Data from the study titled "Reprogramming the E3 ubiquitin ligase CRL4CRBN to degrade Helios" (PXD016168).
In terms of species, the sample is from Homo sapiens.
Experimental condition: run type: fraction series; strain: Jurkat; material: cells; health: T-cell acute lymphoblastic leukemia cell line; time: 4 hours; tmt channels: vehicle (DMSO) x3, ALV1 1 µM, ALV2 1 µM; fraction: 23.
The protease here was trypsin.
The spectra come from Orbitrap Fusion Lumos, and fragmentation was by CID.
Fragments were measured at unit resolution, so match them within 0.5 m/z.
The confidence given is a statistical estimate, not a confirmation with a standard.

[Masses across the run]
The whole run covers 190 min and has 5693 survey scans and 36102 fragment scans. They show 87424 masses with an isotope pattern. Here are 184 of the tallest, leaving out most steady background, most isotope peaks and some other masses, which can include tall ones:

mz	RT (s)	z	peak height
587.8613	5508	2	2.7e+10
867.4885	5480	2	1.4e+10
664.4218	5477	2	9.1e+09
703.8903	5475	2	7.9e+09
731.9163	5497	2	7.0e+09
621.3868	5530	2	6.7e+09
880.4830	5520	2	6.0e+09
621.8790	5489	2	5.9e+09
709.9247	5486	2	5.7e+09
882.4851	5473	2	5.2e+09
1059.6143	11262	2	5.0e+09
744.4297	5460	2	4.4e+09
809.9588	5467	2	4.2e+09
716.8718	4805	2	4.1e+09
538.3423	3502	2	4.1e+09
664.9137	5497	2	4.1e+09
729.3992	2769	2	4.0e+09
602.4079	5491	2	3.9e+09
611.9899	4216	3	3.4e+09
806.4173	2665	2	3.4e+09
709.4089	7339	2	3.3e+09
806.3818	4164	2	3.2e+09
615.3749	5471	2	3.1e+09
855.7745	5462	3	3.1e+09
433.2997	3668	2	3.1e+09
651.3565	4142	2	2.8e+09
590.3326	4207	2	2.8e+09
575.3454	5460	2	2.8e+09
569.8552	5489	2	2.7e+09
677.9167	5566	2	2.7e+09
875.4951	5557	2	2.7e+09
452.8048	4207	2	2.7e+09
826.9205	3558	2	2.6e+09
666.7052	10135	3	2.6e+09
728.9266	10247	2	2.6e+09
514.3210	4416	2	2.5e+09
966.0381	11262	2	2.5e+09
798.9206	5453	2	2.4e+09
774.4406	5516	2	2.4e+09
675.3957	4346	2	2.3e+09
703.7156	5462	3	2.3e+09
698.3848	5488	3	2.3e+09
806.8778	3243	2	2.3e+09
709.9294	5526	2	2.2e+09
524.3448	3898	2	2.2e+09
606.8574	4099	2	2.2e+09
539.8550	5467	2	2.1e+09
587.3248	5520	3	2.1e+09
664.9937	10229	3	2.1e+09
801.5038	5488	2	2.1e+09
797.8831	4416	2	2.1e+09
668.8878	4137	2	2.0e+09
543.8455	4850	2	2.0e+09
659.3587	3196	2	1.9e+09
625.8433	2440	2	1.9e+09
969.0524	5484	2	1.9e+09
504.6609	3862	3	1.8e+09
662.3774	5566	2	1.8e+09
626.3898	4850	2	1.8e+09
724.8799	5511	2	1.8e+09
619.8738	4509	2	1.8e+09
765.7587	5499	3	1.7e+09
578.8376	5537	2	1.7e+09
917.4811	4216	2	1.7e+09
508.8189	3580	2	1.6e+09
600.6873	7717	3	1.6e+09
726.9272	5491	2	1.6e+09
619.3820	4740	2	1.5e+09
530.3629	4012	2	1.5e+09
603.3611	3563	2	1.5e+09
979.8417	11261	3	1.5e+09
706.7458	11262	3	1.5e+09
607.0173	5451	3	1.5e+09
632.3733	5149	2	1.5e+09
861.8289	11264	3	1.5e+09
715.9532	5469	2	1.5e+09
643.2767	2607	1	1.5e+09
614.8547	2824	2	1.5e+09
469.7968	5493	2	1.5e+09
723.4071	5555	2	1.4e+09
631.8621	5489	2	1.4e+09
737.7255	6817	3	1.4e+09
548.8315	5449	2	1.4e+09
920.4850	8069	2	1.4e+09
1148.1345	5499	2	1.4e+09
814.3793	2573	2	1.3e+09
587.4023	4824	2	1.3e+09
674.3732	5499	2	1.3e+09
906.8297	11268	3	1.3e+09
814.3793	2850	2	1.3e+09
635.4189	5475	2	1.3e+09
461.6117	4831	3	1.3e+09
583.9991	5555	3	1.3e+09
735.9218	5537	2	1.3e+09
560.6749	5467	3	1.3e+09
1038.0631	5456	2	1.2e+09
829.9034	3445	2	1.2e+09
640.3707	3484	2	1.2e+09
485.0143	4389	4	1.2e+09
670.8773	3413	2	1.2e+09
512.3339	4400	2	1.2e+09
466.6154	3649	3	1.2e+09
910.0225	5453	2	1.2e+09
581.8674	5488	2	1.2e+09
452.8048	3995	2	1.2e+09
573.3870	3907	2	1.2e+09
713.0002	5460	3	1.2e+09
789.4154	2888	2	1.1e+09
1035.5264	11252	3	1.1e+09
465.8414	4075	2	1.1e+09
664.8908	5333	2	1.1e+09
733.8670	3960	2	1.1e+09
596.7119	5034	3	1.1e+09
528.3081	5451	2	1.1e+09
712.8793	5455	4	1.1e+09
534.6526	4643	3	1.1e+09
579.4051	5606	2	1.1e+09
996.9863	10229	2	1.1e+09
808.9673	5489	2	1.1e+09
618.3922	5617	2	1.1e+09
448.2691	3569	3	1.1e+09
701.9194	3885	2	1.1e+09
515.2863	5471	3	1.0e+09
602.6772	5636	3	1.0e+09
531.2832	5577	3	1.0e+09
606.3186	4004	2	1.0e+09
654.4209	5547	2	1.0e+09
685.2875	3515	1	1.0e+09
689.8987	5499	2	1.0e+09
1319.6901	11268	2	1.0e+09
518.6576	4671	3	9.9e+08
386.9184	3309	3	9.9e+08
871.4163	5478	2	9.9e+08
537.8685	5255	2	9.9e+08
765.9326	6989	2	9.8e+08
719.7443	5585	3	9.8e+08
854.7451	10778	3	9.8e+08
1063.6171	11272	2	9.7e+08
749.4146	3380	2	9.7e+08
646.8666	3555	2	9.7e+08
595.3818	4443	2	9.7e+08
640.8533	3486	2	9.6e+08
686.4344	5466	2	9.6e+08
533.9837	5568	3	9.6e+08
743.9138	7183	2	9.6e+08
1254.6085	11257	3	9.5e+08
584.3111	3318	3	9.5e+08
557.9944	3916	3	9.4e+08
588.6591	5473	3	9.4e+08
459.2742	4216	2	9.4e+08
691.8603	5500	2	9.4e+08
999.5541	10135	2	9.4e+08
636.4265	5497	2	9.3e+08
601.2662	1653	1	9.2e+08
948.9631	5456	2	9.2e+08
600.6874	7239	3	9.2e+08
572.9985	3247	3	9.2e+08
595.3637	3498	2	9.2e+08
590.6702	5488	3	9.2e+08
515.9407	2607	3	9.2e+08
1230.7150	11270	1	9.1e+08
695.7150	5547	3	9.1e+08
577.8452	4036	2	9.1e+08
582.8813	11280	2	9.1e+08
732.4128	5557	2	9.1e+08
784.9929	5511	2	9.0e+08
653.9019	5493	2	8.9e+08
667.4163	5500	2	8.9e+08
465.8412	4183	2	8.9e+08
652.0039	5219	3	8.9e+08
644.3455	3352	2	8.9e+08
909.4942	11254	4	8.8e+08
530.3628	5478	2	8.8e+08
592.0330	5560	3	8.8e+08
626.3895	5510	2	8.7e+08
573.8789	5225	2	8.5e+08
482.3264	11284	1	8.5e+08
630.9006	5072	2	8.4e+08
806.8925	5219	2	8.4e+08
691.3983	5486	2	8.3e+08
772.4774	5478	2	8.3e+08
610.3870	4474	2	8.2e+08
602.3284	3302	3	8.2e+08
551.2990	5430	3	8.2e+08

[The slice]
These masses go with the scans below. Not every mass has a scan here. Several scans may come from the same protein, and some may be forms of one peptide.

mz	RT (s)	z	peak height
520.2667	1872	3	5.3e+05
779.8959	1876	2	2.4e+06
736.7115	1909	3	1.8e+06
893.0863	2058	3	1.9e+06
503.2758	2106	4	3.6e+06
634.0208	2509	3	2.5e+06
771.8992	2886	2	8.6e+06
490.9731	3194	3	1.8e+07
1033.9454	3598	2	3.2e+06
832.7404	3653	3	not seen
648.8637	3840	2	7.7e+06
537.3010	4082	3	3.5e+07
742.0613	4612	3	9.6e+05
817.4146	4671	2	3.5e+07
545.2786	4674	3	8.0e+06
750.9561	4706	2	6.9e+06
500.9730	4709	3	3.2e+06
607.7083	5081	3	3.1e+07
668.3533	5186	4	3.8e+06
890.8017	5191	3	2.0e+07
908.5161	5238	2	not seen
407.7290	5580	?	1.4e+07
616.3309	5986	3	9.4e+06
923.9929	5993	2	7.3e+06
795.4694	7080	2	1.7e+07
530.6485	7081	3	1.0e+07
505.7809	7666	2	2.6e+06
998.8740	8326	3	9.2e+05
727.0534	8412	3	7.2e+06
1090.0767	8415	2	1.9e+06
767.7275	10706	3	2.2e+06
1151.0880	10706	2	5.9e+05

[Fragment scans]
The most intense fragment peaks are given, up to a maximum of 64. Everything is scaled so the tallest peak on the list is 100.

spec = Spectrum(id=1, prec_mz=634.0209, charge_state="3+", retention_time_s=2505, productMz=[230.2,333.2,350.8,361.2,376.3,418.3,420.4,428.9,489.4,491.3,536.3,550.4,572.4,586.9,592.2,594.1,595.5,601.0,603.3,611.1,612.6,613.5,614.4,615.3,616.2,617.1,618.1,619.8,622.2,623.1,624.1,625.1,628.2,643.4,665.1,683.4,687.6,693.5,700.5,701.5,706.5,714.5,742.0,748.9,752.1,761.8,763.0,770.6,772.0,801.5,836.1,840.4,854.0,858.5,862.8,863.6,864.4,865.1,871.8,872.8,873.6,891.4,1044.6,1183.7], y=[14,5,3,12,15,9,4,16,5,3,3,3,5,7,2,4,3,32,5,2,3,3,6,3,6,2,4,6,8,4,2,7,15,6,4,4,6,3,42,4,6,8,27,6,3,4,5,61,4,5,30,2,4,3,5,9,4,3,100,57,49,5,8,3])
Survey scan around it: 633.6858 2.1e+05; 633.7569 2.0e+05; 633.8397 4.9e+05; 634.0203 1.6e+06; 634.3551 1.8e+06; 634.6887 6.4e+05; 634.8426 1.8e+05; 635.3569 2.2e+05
Rank 1: [+229.1629]-MGPGAASGGERPNLK[+229.1629] [0.99]
Source protein: Ras-related protein Rab-1B (RAB1B, Q9H0U4) (or a close relative)
Fragment annotation: 770.6 = y14(2+), 700.5 = y4, 601.0 = b11(2+), 742.0 = y13(2+), 428.9 = y5(2+), 628.2 = precursor-H2O(3+), 376.3 = y1, 361.2 = b1, 418.3 = b2, 714.5 = b6, 1044.6 = b10, 643.4 = b5, 706.5 = b13(2+), 333.2 = a1, 763.0 = b14(2+), 801.5 = b7, 489.4 = y2, 572.4 = b4, 701.5 = y4+i, 594.1 = y9(2+), 665.1 = y11(2+), 1183.7 = b11-NH3, 693.5 = y12(2+), 858.5 = b8, 350.8 = y4(2+), 550.4 = y8(2+), 840.4 = b8-H2O

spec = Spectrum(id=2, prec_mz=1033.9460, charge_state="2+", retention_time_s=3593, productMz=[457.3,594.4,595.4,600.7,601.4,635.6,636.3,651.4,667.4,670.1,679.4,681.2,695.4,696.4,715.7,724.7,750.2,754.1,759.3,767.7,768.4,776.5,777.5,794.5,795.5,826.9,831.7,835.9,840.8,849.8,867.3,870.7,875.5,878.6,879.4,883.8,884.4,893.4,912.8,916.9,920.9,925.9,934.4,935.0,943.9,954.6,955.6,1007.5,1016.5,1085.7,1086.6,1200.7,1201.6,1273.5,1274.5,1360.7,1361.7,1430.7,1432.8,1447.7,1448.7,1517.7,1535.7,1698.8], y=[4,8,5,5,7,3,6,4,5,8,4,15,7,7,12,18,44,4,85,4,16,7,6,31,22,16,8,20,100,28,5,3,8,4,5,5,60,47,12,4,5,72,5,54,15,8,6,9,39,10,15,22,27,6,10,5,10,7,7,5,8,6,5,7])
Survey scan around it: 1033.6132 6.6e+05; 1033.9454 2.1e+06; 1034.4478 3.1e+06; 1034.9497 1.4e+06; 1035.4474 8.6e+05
Rank 1: [+229.1629]-VQHTVC[+57.0215]MDC[+57.0215]SSYSTY [0.99]
Source protein: Ubiquitin carboxyl-terminal hydrolase 3 (USP3, Q9Y6I4)
Fragment annotation: 794.5 = b5, 849.8 = b12(2+), 1200.7 = b8, 724.7 = b10(2+), 681.2 = b9(2+), 1085.7 = b7, 954.6 = b6, 594.4 = b3, 695.4 = b4, 776.5 = b5-H2O, 1430.7 = b10-NH3, 955.6 = b6+i, 1273.5 = y10, 1517.7 = b11-NH3, 867.3 = y7, 1360.7 = b9, 667.4 = a4, 1447.7 = b10, 457.3 = b2

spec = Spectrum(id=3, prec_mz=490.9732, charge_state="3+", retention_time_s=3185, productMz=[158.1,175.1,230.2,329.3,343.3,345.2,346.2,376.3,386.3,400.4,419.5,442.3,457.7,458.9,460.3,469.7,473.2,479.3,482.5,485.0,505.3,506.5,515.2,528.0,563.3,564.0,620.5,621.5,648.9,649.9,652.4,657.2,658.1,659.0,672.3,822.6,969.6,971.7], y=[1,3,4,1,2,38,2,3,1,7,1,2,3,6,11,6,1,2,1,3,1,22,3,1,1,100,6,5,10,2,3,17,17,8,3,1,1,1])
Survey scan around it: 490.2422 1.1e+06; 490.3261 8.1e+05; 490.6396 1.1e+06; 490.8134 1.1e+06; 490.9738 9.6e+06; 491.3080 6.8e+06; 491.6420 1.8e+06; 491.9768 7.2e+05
Rank 1: [+229.1629]-LVK[+229.1629]PDDIGR [0.99]
Source protein: F-box only protein 5 (FBXO5, Q9UKT4)
Fragment annotation: 564.0 = b6(2+), 345.2 = y3, 506.5 = b5(2+) or y7-H2O(2+), 460.3 = y4, 648.9 = b8(2+), 400.4 = b3(2+), 620.5 = b7(2+), 485.0 = precursor-H2O(3+), 515.2 = y7(2+), 175.1 = y1, 672.3 = y6, 343.3 = b1

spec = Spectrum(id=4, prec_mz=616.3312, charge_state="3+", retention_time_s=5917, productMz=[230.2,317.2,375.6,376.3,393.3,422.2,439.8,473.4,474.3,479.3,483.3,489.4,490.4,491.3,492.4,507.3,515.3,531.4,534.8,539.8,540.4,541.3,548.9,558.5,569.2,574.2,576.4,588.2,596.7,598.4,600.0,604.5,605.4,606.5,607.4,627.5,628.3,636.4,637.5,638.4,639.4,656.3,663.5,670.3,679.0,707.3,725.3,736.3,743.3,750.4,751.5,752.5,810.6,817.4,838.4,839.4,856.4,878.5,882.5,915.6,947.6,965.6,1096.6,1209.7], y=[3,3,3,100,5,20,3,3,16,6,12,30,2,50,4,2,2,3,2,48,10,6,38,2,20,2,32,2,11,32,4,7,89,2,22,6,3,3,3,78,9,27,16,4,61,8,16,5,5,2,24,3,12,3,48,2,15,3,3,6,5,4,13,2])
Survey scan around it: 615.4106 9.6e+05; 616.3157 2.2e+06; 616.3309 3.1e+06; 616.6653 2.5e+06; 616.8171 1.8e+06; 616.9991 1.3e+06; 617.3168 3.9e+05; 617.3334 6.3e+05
Rank 1: [+229.1629]-YSGVNQSMLFDK[+229.1629] [0.99]
Source protein: ATPase family AAA domain-containing protein 2 (ATAD2, Q6PL18)
Fragment annotation: 376.3 = y1, 605.4 = b9(2+), 638.4 = y3, 679.0 = b10(2+), 491.3 = y2, 539.8 = b8-H2O(2+), 548.9 = b8(2+), 656.3 = y9(2+), 751.5 = y4, 474.3 = y2-NH3 or b7-H2O(2+), 1096.6 = b8, 483.3 = b7(2+), 639.4 = y3+i, 947.6 = b7-H2O, 736.3 = b11(2+), 393.3 = b1, 965.6 = b7, 492.4 = y2+i, 439.8 = b6(2+), 636.4 = b4, 878.5 = b6, 473.4 = y2-H2O, 752.5 = y4+i, 882.5 = y5, 1209.7 = b9, 750.4 = b5

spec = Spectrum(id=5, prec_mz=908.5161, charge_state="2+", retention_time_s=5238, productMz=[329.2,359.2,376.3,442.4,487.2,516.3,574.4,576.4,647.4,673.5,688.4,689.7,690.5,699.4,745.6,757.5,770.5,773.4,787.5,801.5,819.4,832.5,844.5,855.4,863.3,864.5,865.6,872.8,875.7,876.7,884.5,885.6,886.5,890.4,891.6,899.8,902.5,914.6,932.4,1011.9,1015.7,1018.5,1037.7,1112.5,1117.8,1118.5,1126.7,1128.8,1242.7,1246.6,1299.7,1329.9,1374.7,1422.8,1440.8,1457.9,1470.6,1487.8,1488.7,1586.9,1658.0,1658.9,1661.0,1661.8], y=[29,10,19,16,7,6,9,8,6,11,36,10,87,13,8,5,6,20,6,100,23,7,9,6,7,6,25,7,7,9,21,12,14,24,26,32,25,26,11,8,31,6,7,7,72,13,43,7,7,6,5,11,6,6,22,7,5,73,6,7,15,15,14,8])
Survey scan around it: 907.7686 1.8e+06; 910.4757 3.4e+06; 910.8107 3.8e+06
Rank 1: [+229.1629]-EQSNLLPDNSLK[+229.1629] [0.99]
Source protein: Beta/gamma crystallin domain-containing protein 1 (CRYBG1, Q9Y4K1)
Fragment annotation: 801.5 = b5, 690.5 = y4, 1126.7 = b8, 688.4 = b4, 899.8 = precursor-H2O(2+), 1015.7 = y7, 914.6 = b6, 902.5 = y6, 1440.8 = b11, 884.5 = y6-H2O, 773.4 = a5, 376.3 = y1, 1329.9 = y10, 673.5 = y4-NH3, 359.2 = b1, 574.4 = b3, 576.4 = y3, 1457.9 = y11, 487.2 = b2, 1242.7 = y9, 1128.8 = y8, 1422.8 = b11-H2O, 787.5 = y5-H2O, 1299.7 = a10

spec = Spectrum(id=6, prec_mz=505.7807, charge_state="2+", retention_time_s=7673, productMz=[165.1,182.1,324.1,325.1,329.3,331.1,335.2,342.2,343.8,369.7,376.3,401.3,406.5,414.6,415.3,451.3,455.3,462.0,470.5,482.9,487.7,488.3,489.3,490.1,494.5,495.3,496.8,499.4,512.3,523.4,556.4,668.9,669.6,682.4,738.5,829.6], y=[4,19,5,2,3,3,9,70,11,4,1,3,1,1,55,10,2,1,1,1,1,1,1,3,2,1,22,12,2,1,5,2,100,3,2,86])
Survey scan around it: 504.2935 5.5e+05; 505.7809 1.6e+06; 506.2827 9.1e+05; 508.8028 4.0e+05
Rank 1: [+229.1629]-VGLGIC[+57.0215]Y [0.99]
Source protein: Omega-amidase NIT2 (NIT2, Q9NQR4)
Fragment annotation: 669.6 = b5, 829.6 = b6, 342.2 = y2, 496.8 = precursor-H2O(2+), 182.1 = y1, 499.4 = b3, 324.1 = y2-H2O, 556.4 = b4, 165.1 = y1-NH3, 682.4 = y6, 329.3 = b1, 455.3 = y3

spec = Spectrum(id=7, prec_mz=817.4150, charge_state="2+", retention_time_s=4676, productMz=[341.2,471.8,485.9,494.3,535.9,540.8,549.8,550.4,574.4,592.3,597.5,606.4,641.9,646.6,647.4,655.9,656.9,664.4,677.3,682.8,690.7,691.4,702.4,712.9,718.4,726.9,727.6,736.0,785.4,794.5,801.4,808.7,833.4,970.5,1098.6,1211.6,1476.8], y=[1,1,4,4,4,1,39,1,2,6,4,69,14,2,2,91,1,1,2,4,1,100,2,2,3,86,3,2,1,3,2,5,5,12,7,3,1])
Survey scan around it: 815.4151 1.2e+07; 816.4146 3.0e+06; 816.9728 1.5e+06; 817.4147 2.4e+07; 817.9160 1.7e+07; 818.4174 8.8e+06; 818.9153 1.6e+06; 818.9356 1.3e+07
Rank 1: [+229.1629]-TNEQMHQLVAAY [0.99]
Source protein: Annexin A6 (ANXA6, P08133)
Fragment annotation: 691.4 = b10(2+), 655.9 = b9(2+), 726.9 = b11(2+), 606.4 = b8(2+), 549.8 = b7(2+), 970.5 = b6, 1098.6 = b7, 833.4 = b5, 485.9 = b6(2+), 1211.6 = b8, 647.4 = y6-NH3, 702.4 = b4

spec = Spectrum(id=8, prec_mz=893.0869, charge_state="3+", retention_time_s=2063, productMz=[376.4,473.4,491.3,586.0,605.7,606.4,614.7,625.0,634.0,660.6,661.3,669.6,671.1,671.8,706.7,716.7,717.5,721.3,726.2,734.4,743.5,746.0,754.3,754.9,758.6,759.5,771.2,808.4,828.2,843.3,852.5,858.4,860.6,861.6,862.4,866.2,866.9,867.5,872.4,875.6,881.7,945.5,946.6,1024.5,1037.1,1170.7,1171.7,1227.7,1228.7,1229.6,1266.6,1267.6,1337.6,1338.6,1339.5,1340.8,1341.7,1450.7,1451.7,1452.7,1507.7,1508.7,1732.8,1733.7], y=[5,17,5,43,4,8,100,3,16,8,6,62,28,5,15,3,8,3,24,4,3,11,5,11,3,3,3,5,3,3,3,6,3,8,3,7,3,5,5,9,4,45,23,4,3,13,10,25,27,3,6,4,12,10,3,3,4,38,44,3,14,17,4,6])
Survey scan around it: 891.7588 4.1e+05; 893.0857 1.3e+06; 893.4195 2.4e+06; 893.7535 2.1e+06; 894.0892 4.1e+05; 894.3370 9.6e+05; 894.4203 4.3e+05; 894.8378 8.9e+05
Rank 1: [+229.1629]-GM[+15.9949]N[+0.9840]GDSSENQALGPQPNQDDK[+229.1629] [0.95]
Source protein: Beta/gamma crystallin domain-containing protein 1 (CRYBG1, Q9Y4K1)
Fragment annotation: 614.7 = y9(2+), 669.6 = b11(2+), 945.5 = y6, 586.0 = y8(2+), 1450.7 = b12, 671.1 = y10(2+), 1227.7 = y9, 726.2 = b12(2+), 946.6 = y6+i, 473.4 = y6(2+) or y2-H2O, 634.0 = b10(2+), 706.7 = y11(2+), 1507.7 = b13, 1170.7 = y8, 1337.6 = b11, 1338.6 = b11+i, 1171.7 = y8+i, 660.6 = b11-H2O(2+), 1266.6 = b10, 491.3 = y2, 808.4 = b6, 376.4 = y1, 734.4 = y4, 1267.6 = b10+i, 1024.5 = b8, 1732.8 = b15, 1340.8 = y10, 866.9 = b15(2+), 721.3 = b5

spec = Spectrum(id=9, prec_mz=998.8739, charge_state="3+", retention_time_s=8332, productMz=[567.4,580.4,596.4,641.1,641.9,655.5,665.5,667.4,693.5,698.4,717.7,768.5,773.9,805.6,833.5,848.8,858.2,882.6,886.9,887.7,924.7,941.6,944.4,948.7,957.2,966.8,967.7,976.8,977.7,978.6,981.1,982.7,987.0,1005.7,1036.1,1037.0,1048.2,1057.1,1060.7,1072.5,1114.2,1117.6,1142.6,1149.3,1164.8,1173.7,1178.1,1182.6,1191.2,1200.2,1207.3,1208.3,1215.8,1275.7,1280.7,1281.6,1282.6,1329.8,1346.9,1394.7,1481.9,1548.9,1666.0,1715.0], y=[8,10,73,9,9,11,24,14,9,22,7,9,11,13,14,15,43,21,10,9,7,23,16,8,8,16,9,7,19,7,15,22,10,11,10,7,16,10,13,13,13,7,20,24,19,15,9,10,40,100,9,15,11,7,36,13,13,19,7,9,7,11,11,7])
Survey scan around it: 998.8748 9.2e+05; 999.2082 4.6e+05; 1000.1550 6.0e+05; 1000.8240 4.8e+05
Rank 1: [+229.1629]-LSHMPPLPLNPSSNPTSLNTAPPVQR [0.99]
Source protein: B-cell CLL/lymphoma 9 protein (BCL9, O00512)
Fragment annotation: 1200.2 = b21(2+), 596.4 = y5, 858.2 = b14(2+), 1191.2 = b21-H2O(2+), 1280.7 = y12, 665.5 = b10(2+), 1149.3 = y22(2+), 698.4 = b4, 882.6 = y8, 1329.8 = b10, 1164.8 = b20(2+), 977.7 = a7 or y9-H2O, 1048.2 = b18-H2O(2+), 667.4 = y6, 833.5 = y16(2+), 1114.2 = b19(2+), 1281.6 = y12+i, 1005.7 = b7, 1215.8 = b9, 1666.0 = y16, 1057.1 = b18(2+), 1394.7 = y13, 768.5 = y7, 641.1 = y12(2+), 567.4 = b3, 957.2 = b16(2+), 1481.9 = y14, 1715.0 = b14, 1346.9 = b24(2+)

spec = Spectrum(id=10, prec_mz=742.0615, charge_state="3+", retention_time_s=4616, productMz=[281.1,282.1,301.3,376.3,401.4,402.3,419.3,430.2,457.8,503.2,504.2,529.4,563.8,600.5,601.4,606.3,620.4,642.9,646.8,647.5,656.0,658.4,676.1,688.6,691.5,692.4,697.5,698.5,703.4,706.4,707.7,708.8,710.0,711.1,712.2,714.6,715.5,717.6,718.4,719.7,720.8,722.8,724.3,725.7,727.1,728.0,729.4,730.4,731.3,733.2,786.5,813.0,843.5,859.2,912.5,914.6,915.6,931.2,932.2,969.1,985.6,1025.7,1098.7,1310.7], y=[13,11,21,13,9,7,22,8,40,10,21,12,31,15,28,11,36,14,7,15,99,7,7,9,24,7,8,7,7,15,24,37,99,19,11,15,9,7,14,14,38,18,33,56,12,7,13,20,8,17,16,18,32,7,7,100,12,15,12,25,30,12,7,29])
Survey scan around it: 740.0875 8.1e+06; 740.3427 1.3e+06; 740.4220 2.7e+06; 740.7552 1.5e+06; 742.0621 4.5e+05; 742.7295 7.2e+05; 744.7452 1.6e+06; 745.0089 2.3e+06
Rank 1: none found

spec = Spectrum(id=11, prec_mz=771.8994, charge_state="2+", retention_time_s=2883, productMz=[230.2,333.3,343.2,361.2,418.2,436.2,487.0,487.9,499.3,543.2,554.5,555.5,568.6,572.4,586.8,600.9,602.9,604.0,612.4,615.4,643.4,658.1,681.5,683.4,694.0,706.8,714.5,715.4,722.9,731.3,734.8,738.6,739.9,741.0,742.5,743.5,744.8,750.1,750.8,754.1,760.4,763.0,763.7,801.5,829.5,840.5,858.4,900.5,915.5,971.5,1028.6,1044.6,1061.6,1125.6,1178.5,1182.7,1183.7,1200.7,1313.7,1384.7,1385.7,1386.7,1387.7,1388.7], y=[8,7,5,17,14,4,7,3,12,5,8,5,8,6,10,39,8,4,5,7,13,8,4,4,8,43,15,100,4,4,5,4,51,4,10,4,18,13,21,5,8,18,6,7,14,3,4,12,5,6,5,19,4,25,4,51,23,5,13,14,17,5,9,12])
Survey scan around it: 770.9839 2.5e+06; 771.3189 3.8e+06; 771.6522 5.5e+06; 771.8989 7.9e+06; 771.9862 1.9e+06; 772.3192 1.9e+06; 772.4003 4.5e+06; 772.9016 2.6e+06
Relative to scan 1, this peptide measures about 357.26 Da lighter. The peaks in common include that scan's b4, b5, b6, b7, b8, b10, b11(2+) and b13(2+). Moved by the same mass: scan 1's y4 to 343.2 (y3 here).
Rank 1: [+229.1629]-MGPGAASGGERPNL [0.99]
Source protein: Ras-related protein Rab-1B (RAB1B, Q9H0U4) (or a close relative)
Fragment annotation: 1182.7 = y13, 706.8 = b13(2+), 600.9 = b11(2+), 1125.6 = y12, 1044.6 = b10, 763.0 = precursor-H2O(2+), 361.2 = b1, 714.5 = b6, 418.2 = b2, 829.5 = y8, 643.4 = b5, 499.3 = y4, 900.5 = y9, 742.5 = y7, 554.5 = y12-H2O(2+) or b4-H2O, 333.3 = a1, 801.5 = b7, 615.4 = a5, 572.4 = b4, 971.5 = y10, 343.2 = y3, 1200.7 = b11, 915.5 = b9, 1028.6 = y11, 858.4 = b8, 743.5 = y7+i, 840.5 = b8-H2O

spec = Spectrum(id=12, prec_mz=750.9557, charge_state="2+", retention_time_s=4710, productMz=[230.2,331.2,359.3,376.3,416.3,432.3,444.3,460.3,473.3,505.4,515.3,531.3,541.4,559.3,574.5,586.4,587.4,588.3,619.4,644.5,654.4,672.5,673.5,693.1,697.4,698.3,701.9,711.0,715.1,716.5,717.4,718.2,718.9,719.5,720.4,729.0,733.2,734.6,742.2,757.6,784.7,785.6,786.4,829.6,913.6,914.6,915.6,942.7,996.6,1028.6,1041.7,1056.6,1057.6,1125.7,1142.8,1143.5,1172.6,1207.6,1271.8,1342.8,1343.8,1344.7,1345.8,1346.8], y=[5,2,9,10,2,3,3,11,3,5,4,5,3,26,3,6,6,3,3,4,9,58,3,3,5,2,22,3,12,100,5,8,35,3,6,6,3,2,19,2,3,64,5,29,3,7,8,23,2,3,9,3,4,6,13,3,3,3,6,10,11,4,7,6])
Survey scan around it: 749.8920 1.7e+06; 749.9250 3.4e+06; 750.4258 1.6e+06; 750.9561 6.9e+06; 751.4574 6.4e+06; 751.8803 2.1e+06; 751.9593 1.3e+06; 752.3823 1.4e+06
Rank 1: [+229.1629]-ETVIIPNEK[+229.1629] [0.99]
Source protein: Mimecan (OGN, P20774)
Fragment annotation: 716.5 = y4, 785.6 = b5, 672.5 = b4, 829.6 = y5, 559.3 = b3, 942.7 = y6, 742.2 = precursor-H2O(2+), 1142.8 = y8, 460.3 = b2, 376.3 = y1, 359.3 = b1, 1041.7 = y7, 654.4 = b4-H2O, 505.4 = y2, 531.3 = a3, 786.4 = b5+i, 717.4 = y4+i, 644.5 = a4, 673.5 = b4+i, 541.4 = b3-H2O, 619.4 = y3, 432.3 = a2, 757.6 = a5, 996.6 = b7, 331.2 = a1

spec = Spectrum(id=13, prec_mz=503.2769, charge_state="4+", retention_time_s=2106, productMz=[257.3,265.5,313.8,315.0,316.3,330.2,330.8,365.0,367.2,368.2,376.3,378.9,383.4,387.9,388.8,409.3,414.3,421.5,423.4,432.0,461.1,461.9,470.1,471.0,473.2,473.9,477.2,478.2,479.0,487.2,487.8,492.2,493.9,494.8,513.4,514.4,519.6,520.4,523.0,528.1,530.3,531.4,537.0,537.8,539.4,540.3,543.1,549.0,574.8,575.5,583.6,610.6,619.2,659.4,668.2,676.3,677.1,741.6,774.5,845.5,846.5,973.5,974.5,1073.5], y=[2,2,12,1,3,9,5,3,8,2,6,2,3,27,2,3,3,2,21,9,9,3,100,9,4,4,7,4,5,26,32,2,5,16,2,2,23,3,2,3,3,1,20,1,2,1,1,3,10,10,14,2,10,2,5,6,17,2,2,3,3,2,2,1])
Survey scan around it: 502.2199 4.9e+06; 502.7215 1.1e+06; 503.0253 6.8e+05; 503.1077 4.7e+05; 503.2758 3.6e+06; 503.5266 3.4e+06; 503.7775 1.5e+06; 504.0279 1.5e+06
Rank 1: [+229.1629]-HYEDAQVPLTNHK[+229.1629] [0.99]
Source protein: Ubiquitin carboxyl-terminal hydrolase 3 (USP3, Q9Y6I4)
Fragment annotation: 470.1 = y6(2+), 387.9 = b4(2+), 487.2 = b6(2+), 519.6 = y7(2+), 423.4 = b5(2+), 537.0 = b7(2+), 583.6 = y8(2+), 313.8 = y6(3+), 619.2 = y9(2+), 574.8 = y8-NH3(2+) or y8-H2O(2+), 330.2 = b3(2+), 367.2 = b1, 676.3 = y10(2+), 376.3 = y1, 845.5 = b5, 530.3 = b2, 774.5 = b4, 513.4 = y2, 368.2 = b1+i, 659.4 = b3, 973.5 = b6

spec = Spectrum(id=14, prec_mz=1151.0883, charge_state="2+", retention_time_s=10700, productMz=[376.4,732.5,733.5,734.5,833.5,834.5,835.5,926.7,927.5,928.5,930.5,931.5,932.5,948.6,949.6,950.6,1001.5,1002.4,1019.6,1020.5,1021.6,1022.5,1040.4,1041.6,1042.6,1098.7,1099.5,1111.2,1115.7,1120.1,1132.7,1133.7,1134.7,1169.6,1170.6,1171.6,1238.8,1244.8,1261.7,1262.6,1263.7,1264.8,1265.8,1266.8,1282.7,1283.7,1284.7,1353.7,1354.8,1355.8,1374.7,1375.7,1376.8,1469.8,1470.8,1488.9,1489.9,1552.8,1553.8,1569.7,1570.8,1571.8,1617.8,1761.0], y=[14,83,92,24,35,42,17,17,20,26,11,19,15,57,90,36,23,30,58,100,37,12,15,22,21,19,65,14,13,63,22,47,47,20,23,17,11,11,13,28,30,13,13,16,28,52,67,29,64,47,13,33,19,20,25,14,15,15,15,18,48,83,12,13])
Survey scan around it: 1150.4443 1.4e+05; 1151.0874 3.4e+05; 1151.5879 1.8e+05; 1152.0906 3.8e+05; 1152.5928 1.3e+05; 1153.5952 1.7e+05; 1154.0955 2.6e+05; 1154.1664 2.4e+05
Rank 1: EDAQVAAEILEIADTPSGDK[+229.1629] [0.90]
Source protein: Annexin A6 (ANXA6, P08133)
Fragment annotation: 732.5 = y5, 1019.6 = y8, 948.6 = y7, 833.5 = y6, 1353.7 = b13, 1282.7 = b12, 1470.8 = y12-NH3, 1132.7 = y9, 1169.6 = b11, 1469.8 = y12-H2O, 927.5 = b9, 931.5 = y7-NH3, 932.5 = y7-NH3+i, 1552.8 = b15-NH3, 1553.8 = b15-NH3+i, 376.4 = y1, 1115.7 = y9-NH3, 1261.7 = y10, 1374.7 = y11, 930.5 = y7-H2O, 1244.8 = y10-NH3

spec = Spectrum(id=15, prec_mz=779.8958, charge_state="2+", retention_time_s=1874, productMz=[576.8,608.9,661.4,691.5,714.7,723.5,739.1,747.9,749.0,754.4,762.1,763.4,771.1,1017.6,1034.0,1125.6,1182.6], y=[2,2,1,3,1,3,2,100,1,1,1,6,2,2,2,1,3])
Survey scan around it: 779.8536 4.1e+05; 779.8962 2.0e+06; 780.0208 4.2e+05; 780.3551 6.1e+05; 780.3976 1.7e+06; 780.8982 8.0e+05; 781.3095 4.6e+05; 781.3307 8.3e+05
Rank 1: [+229.1629]-M[+15.9949]GPGAASGGERPNL [0.90]
Source protein: Ras-related protein Rab-1B (RAB1B, Q9H0U4) (or a close relative)
Fragment annotation: 1182.6 = y13, 771.1 = precursor-H2O(2+), 608.9 = b11(2+)

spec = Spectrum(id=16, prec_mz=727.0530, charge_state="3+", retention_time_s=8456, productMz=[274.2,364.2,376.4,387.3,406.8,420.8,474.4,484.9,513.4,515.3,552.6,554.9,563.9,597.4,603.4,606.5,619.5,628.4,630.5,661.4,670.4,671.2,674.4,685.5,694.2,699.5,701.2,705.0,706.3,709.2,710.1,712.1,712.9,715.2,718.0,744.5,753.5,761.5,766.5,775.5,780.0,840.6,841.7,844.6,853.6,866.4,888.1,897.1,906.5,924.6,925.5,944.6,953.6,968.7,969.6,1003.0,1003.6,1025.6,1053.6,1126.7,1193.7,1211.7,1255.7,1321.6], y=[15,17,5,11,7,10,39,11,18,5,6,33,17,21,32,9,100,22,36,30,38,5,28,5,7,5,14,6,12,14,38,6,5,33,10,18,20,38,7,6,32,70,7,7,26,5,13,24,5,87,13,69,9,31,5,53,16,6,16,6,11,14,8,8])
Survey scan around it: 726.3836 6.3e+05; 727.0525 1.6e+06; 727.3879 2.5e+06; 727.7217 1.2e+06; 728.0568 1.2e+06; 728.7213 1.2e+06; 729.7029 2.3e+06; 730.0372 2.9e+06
Rank 1: [+229.1629]-ALTDPIQGTEYSAESLVR [0.99]
Source protein: Mucosa-associated lymphoid tissue lymphoma translocation protein 1 (MALT1, Q9UDY8)
Fragment annotation: 619.5 = b10-H2O(2+), 924.6 = y8, 840.6 = b6, 944.6 = b16-H2O(2+), 1003.0 = b17(2+), 474.4 = y4, 670.4 = y12(2+), 710.1 = b11(2+), 761.5 = y7, 630.5 = b4, 554.9 = b9-H2O(2+), 780.0 = b13-H2O(2+), 603.4 = y5, 968.7 = b7, 661.4 = y12-H2O(2+), 674.4 = y6, 853.6 = b14(2+), 897.1 = b15(2+), 628.4 = b10(2+), 597.4 = y11-H2O(2+), 753.5 = b12(2+), 513.4 = b8(2+), 744.5 = y7-NH3 or b12-H2O(2+), 563.9 = b9(2+), 1053.6 = y9, 274.2 = y2, 1211.7 = y11, 701.2 = b11-H2O(2+), 925.5 = y8+i, 888.1 = b15-H2O(2+), 387.3 = y3, 484.9 = b7(2+), 1193.7 = y11-H2O, 718.0 = y13-H2O(2+), 420.8 = b6(2+), 606.5 = y11(2+), 953.6 = b16(2+), 1255.7 = b10, 1321.6 = y12-H2O, 766.5 = y14-H2O(2+), 844.6 = b14-H2O(2+), 841.7 = b6+i, 775.5 = y14(2+), 1025.6 = b8, 1126.7 = b9, 906.5 = y8-H2O, 699.5 = a5, 515.3 = b3, 969.6 = b7+i

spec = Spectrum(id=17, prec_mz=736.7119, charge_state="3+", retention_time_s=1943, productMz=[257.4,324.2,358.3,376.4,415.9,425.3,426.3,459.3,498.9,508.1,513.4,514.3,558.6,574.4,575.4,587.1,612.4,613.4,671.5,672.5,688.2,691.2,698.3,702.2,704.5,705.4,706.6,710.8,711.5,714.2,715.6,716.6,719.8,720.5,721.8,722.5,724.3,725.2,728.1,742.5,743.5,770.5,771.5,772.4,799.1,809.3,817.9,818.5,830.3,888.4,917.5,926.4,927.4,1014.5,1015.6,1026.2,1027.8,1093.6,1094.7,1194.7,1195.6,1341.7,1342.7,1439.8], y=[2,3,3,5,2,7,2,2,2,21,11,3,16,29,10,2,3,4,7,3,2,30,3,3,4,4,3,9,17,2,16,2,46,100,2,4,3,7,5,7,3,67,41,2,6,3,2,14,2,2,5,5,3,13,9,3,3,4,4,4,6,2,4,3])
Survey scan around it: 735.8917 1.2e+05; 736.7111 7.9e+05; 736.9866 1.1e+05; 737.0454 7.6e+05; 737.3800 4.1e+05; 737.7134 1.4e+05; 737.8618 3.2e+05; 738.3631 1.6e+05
Rank 1: [+229.1629]-TQDPVPPETPSDSDHK[+229.1629] [0.99]
Source protein: Mediator of RNA polymerase II transcription subunit 19 (MED19, A0JLT2)
Fragment annotation: 770.5 = b5, 719.8 = y11(2+), 771.5 = b5+i, 574.4 = b3, 508.1 = y7(2+), 715.6 = y4, 558.6 = y8(2+), 1014.5 = y7, 513.4 = y2, 575.4 = b3+i, 1015.6 = y7+i, 742.5 = a5, 917.5 = y6, 376.4 = y1, 1093.6 = b8, 1194.7 = b9, 514.3 = y2+i, 459.3 = b2, 716.6 = y4+i, 257.4 = y2(2+), 1341.7 = y10

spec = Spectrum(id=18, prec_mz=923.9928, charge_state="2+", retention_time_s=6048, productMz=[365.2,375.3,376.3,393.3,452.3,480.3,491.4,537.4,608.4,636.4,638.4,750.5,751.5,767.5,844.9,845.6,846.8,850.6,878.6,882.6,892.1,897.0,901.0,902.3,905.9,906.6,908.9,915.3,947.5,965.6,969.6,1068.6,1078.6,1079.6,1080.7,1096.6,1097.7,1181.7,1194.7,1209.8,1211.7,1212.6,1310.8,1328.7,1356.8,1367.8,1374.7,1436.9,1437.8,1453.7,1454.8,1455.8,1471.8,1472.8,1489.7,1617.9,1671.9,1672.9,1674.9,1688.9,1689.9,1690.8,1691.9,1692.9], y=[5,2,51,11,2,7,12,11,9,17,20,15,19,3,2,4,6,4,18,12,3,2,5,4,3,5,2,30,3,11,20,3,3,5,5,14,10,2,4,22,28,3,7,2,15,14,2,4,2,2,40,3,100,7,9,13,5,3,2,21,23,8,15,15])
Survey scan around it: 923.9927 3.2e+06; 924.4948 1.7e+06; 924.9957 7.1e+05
Same neutral mass as scan 4, at another charge, but 2 min later. Recurring here: scan 4's b7, b8, b9, y1, y2, y3, y4 and y5.
Rank 1: [+229.1629]-YSGVNQSMLFDK[+229.1629] [0.99]
Source protein: ATPase family AAA domain-containing protein 2 (ATAD2, Q6PL18)
Fragment annotation: 1471.8 = b11, 376.3 = y1, 1454.8 = y11, 915.3 = precursor-H2O(2+), 1211.7 = y8, 1209.8 = b9, 969.6 = y6, 638.4 = y3, 751.5 = y4, 878.6 = b6, 636.4 = b4, 1356.8 = b10, 750.5 = b5, 1096.6 = b8, 1367.8 = y10, 882.6 = y5, 491.4 = y2, 393.3 = b1, 965.6 = b7, 537.4 = b3, 1097.7 = y7, 608.4 = a4, 1472.8 = b11+i, 1310.8 = y9, 480.3 = b2, 1080.7 = y7-NH3, 365.2 = a1, 1194.7 = y8-NH3, 850.6 = a6, 1436.9 = y11-H2O, 1078.6 = b8-H2O, 1212.6 = y8+i, 947.5 = b7-H2O, 1068.6 = a8, 1455.8 = y11+i, 452.3 = a2, 1181.7 = a9, 1453.7 = b11-H2O, 1328.7 = a10

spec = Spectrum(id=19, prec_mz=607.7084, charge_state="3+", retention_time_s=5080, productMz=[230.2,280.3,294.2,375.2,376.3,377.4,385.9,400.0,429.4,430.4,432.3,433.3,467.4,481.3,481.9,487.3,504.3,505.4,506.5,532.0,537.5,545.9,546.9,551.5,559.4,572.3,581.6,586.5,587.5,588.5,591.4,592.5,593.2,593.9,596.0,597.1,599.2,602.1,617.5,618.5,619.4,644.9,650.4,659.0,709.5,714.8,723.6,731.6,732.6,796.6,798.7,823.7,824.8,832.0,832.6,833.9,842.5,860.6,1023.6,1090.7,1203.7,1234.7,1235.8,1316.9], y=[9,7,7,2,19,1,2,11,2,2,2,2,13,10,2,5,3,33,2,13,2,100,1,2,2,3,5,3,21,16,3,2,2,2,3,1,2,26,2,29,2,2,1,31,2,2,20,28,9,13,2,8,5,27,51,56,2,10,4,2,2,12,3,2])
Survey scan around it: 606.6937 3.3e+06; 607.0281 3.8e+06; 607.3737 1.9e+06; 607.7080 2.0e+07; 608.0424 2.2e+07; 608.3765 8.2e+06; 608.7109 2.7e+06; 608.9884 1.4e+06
Rank 1: [+229.1629]-K[+229.1629]PNYELLEK[+229.1629] [0.99]
Source protein: Cyclin-L1 (CCNL1, Q9UK58)
Fragment annotation: 545.9 = b5(2+), 505.4 = y2, 659.0 = b7(2+), 618.5 = y3, 731.6 = y4, 587.5 = b1, 723.6 = b8(2+), 376.3 = y1, 1234.7 = y8, 400.0 = b3(2+), 860.6 = y5, 481.3 = b4(2+), 732.6 = y4+i, 294.2 = b1(2+), 487.3 = y2-H2O, 1023.6 = y6, 1235.8 = y8+i, 559.4 = a1, 1090.7 = b5, 506.5 = y2+i, 619.4 = y3+i, 842.5 = y5-H2O, 1316.9 = b7, 377.4 = y1+i

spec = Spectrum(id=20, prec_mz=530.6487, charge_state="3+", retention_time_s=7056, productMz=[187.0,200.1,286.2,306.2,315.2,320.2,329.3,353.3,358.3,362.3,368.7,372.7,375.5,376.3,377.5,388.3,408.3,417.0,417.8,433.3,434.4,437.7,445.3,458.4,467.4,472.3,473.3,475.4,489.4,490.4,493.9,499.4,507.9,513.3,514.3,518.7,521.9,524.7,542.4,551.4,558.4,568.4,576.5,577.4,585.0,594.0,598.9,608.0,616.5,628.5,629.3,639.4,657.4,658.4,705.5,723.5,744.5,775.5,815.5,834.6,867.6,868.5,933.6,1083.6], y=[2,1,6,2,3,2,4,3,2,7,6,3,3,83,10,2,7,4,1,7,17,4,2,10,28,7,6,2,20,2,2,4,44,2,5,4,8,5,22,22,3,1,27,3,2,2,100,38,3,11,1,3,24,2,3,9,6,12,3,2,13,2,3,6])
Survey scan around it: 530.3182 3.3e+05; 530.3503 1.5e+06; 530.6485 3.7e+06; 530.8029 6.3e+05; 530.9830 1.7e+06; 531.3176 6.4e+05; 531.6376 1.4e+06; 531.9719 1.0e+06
Rank 1: [+229.1629]-ENPSPLFSIK[+229.1629] [0.99]
Source protein: PHD and RING finger domain-containing protein 1 (PHRF1, Q9P1Y6)
Fragment annotation: 598.9 = b9-H2O(2+), 376.3 = y1, 507.9 = b7(2+), 608.0 = b9(2+), 467.4 = y6(2+), 576.5 = y3, 657.4 = b4, 542.4 = b8-H2O(2+) or a3, 551.4 = b8(2+), 489.4 = y2, 434.4 = b6(2+), 867.6 = b6, 377.5 = y1+i, 458.4 = y6-H2O(2+), 723.5 = y4, 362.3 = y4(2+), 1083.6 = b8-H2O, 368.7 = b5-H2O(2+), 473.3 = b2, 933.6 = y6, 639.4 = b4-H2O, 558.4 = y3-H2O, 705.5 = y4-H2O, 577.4 = y3+i, 616.5 = y9(2+), 658.4 = b4+i, 868.5 = b6+i, 490.4 = y2+i

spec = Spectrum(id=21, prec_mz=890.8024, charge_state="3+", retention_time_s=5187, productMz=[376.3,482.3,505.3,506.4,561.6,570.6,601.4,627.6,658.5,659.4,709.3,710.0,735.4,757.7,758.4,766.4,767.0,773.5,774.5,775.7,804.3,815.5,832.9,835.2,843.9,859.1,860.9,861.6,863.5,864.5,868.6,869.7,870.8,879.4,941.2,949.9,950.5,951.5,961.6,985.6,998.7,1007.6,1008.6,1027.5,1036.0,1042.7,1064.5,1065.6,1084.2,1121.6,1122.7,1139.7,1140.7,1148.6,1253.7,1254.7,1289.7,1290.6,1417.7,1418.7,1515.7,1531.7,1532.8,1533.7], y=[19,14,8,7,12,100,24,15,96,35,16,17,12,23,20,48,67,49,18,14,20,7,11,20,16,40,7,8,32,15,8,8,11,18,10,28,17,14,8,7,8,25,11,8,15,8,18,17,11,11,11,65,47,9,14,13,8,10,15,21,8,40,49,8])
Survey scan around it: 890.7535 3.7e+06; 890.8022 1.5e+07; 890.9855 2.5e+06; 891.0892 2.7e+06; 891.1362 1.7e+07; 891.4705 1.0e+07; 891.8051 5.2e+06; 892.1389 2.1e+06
Rank 1: [+229.1629]-EFTGAQSGGPQQNPGVLDGPQK[+229.1629] [0.99]
Source protein: B-cell CLL/lymphoma 9 protein (BCL9, O00512)
Fragment annotation: 570.6 = y9(2+), 658.5 = y4, 1139.7 = y9, 773.5 = y5, 766.4 = b13(2+), 1140.7 = y9+i, 1531.7 = b13, 659.4 = y4+i, 863.5 = b6, 949.9 = b17(2+), 1007.6 = b8, 601.4 = y3, 804.3 = y13(2+), 376.3 = y1, 774.5 = y5+i, 1064.5 = b9, 950.5 = b7, 843.9 = b15(2+), 709.3 = b12(2+), 1417.7 = b12, 627.6 = y10(2+), 1036.0 = b19(2+), 864.5 = b6+i, 1253.7 = y10, 1254.7 = y10+i, 735.4 = b5, 832.9 = y14(2+), 1008.6 = b8+i, 1121.6 = y9-H2O, 1084.2 = b20(2+), 1289.7 = b11, 869.7 = y6-NH3, 868.6 = y6-H2O, 1042.7 = y8, 860.9 = y15(2+), 506.4 = b2, 985.6 = y7

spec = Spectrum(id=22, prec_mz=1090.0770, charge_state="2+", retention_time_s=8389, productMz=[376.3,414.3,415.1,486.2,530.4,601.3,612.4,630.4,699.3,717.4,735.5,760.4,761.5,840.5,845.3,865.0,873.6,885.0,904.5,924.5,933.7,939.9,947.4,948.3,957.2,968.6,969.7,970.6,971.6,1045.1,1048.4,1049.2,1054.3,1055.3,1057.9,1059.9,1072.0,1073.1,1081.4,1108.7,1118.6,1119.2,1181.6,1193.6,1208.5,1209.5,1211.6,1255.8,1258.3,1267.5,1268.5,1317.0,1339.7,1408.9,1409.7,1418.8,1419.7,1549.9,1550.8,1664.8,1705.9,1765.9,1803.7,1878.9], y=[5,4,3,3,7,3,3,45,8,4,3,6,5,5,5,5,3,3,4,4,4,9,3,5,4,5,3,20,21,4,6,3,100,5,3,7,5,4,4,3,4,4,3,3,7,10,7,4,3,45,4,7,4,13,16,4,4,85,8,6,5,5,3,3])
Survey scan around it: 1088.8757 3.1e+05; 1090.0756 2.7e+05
Same neutral mass as scan 16, in a different charge state. Recurring here: that scan's b4, b6, b7, b10, y8 and y11.
Rank 1: [+229.1629]-ALTDPIQGTEYSAESLVR [0.99]
Source protein: Mucosa-associated lymphoid tissue lymphoma translocation protein 1 (MALT1, Q9UDY8)
Fragment annotation: 1549.9 = y14, 630.4 = b4, 939.9 = y17(2+), 1550.8 = y14+i, 1211.6 = y11, 1664.8 = y15, 840.5 = b6, 968.6 = b7, 1765.9 = y16, 1705.9 = b14, 1339.7 = y12, 1255.8 = b10, 414.3 = b2, 924.5 = y8, 1419.7 = b11+i, 1418.8 = b11, 1108.7 = b9-H2O, 969.7 = b7+i, 612.4 = b4-H2O, 1193.6 = y11-H2O, 1878.9 = y17

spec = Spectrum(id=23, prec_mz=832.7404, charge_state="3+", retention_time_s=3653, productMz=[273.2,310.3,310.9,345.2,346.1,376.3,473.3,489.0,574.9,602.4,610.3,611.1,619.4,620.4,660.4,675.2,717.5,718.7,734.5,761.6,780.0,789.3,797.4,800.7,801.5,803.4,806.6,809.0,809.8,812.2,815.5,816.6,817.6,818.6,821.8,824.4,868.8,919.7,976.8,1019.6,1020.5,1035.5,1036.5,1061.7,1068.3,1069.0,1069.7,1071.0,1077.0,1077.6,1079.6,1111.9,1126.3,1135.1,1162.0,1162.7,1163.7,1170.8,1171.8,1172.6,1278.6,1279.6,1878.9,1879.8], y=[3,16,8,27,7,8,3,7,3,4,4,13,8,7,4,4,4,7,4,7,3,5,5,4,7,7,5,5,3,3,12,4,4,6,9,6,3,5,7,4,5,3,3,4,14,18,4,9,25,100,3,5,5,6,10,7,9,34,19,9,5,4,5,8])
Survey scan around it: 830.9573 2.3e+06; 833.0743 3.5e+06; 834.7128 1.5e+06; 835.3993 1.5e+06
Rank 1: [+229.1629]-N[+0.9840]NSNTC[+57.0215]NIENELEDSRK[+229.1629] [0.70]; alternatively [+229.1629]-NN[+0.9840]SNTC[+57.0215]NIENELEDSRK[+229.1629] [0.20]; alternatively [+229.1629]-NNSN[+0.9840]TC[+57.0215]NIENELEDSRK[+229.1629] [0.10]
Localization is not certain.
Source protein: ATPase family AAA domain-containing protein 2 (ATAD2, Q6PL18)
Fragment annotation for the first candidate: 345.2 = b1, 1077.0 = y16(2+), 310.3 = y3(2+), 1068.3 = y16-NH3(2+), 619.4 = y3, 376.3 = y1, 489.0 = y6(2+), 717.5 = y4-NH3, 660.4 = b4, 734.5 = y4, 610.3 = y8(2+), 602.4 = y3-NH3, 1019.6 = y15(2+), 574.9 = b8(2+), 868.8 = y12(2+), 1035.5 = b7

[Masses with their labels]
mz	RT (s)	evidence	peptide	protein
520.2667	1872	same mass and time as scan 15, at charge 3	[+229.1629]-M[+15.9949]GPGAASGGERPNL	RAB1B (or a close relative)
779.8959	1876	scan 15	[+229.1629]-M[+15.9949]GPGAASGGERPNL	RAB1B (or a close relative)
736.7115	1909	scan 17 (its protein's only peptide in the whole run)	[+229.1629]-TQDPVPPETPSDSDHK[+229.1629]	MED19 (rests on one peptide)
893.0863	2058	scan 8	[+229.1629]-GM[+15.9949]N[+0.9840]GDSSENQALGPQPNQDDK[+229.1629]	CRYBG1
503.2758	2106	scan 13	[+229.1629]-HYEDAQVPLTNHK[+229.1629]	USP3
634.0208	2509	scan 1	[+229.1629]-MGPGAASGGERPNLK[+229.1629]	RAB1B (or a close relative)
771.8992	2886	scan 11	[+229.1629]-MGPGAASGGERPNL	RAB1B (or a close relative)
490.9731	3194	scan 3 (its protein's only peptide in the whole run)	[+229.1629]-LVK[+229.1629]PDDIGR	FBXO5 (rests on one peptide)
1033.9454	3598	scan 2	[+229.1629]-VQHTVC[+57.0215]MDC[+57.0215]SSYSTY	USP3
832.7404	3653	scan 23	[+229.1629]-N[+0.9840]NSNTC[+57.0215]NIENELEDSRK[+229.1629] (site uncertain)	ATAD2
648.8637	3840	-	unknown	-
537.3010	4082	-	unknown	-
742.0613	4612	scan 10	unknown	-
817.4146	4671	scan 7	[+229.1629]-TNEQMHQLVAAY	ANXA6
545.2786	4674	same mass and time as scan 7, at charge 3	[+229.1629]-TNEQMHQLVAAY	ANXA6
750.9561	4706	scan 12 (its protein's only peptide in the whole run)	[+229.1629]-ETVIIPNEK[+229.1629]	OGN (rests on one peptide)
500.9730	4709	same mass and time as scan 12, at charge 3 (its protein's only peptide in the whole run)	[+229.1629]-ETVIIPNEK[+229.1629]	OGN (rests on one peptide)
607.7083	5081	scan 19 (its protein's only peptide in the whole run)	[+229.1629]-K[+229.1629]PNYELLEK[+229.1629]	CCNL1 (rests on one peptide)
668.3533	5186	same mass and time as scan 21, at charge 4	[+229.1629]-EFTGAQSGGPQQNPGVLDGPQK[+229.1629]	BCL9
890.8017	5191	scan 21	[+229.1629]-EFTGAQSGGPQQNPGVLDGPQK[+229.1629]	BCL9
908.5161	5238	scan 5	[+229.1629]-EQSNLLPDNSLK[+229.1629]	CRYBG1
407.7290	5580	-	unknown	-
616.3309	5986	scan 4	[+229.1629]-YSGVNQSMLFDK[+229.1629]	ATAD2
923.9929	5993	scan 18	[+229.1629]-YSGVNQSMLFDK[+229.1629]	ATAD2
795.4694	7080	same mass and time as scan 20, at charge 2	[+229.1629]-ENPSPLFSIK[+229.1629]	PHRF1
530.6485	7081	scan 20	[+229.1629]-ENPSPLFSIK[+229.1629]	PHRF1
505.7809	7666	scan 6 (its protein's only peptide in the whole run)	[+229.1629]-VGLGIC[+57.0215]Y	NIT2 (rests on one peptide)
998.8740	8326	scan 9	[+229.1629]-LSHMPPLPLNPSSNPTSLNTAPPVQR	BCL9
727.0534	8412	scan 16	[+229.1629]-ALTDPIQGTEYSAESLVR	MALT1
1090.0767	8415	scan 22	[+229.1629]-ALTDPIQGTEYSAESLVR	MALT1
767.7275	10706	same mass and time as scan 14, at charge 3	EDAQVAAEILEIADTPSGDK[+229.1629]	ANXA6
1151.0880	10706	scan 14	EDAQVAAEILEIADTPSGDK[+229.1629]	ANXA6

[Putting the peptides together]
- Scans 1, 11 and 15: 2 peptides of Ras-related protein Rab-1B (RAB1B, Q9H0U4). These scans cover residues 173-187 of its 201 residues. Each could also come from a close relative.
- Scans 2 and 13: 2 peptides of Ubiquitin carboxyl-terminal hydrolase 3 (USP3, Q9Y6I4). These scans cover residues 60-72 and 80-94 of its 520 residues.
- Scans 4, 18 and 23: 2 peptides of ATPase family AAA domain-containing protein 2 (ATAD2, Q6PL18). These scans cover residues 164-175 and 1241-1257 of its 1390 residues.
- Scans 5 and 8: 2 peptides of Beta/gamma crystallin domain-containing protein 1 (CRYBG1, Q9Y4K1). These scans cover residues 766-786 and 1299-1310 of its 2131 residues.
- Scans 7 and 14: 2 peptides of Annexin A6 (ANXA6, P08133). These scans cover residues 123-134 and 521-540 of its 673 residues.
- Scans 9 and 21: 2 peptides of B-cell CLL/lymphoma 9 protein (BCL9, O00512). These scans cover residues 379-400 and 814-839 of its 1426 residues.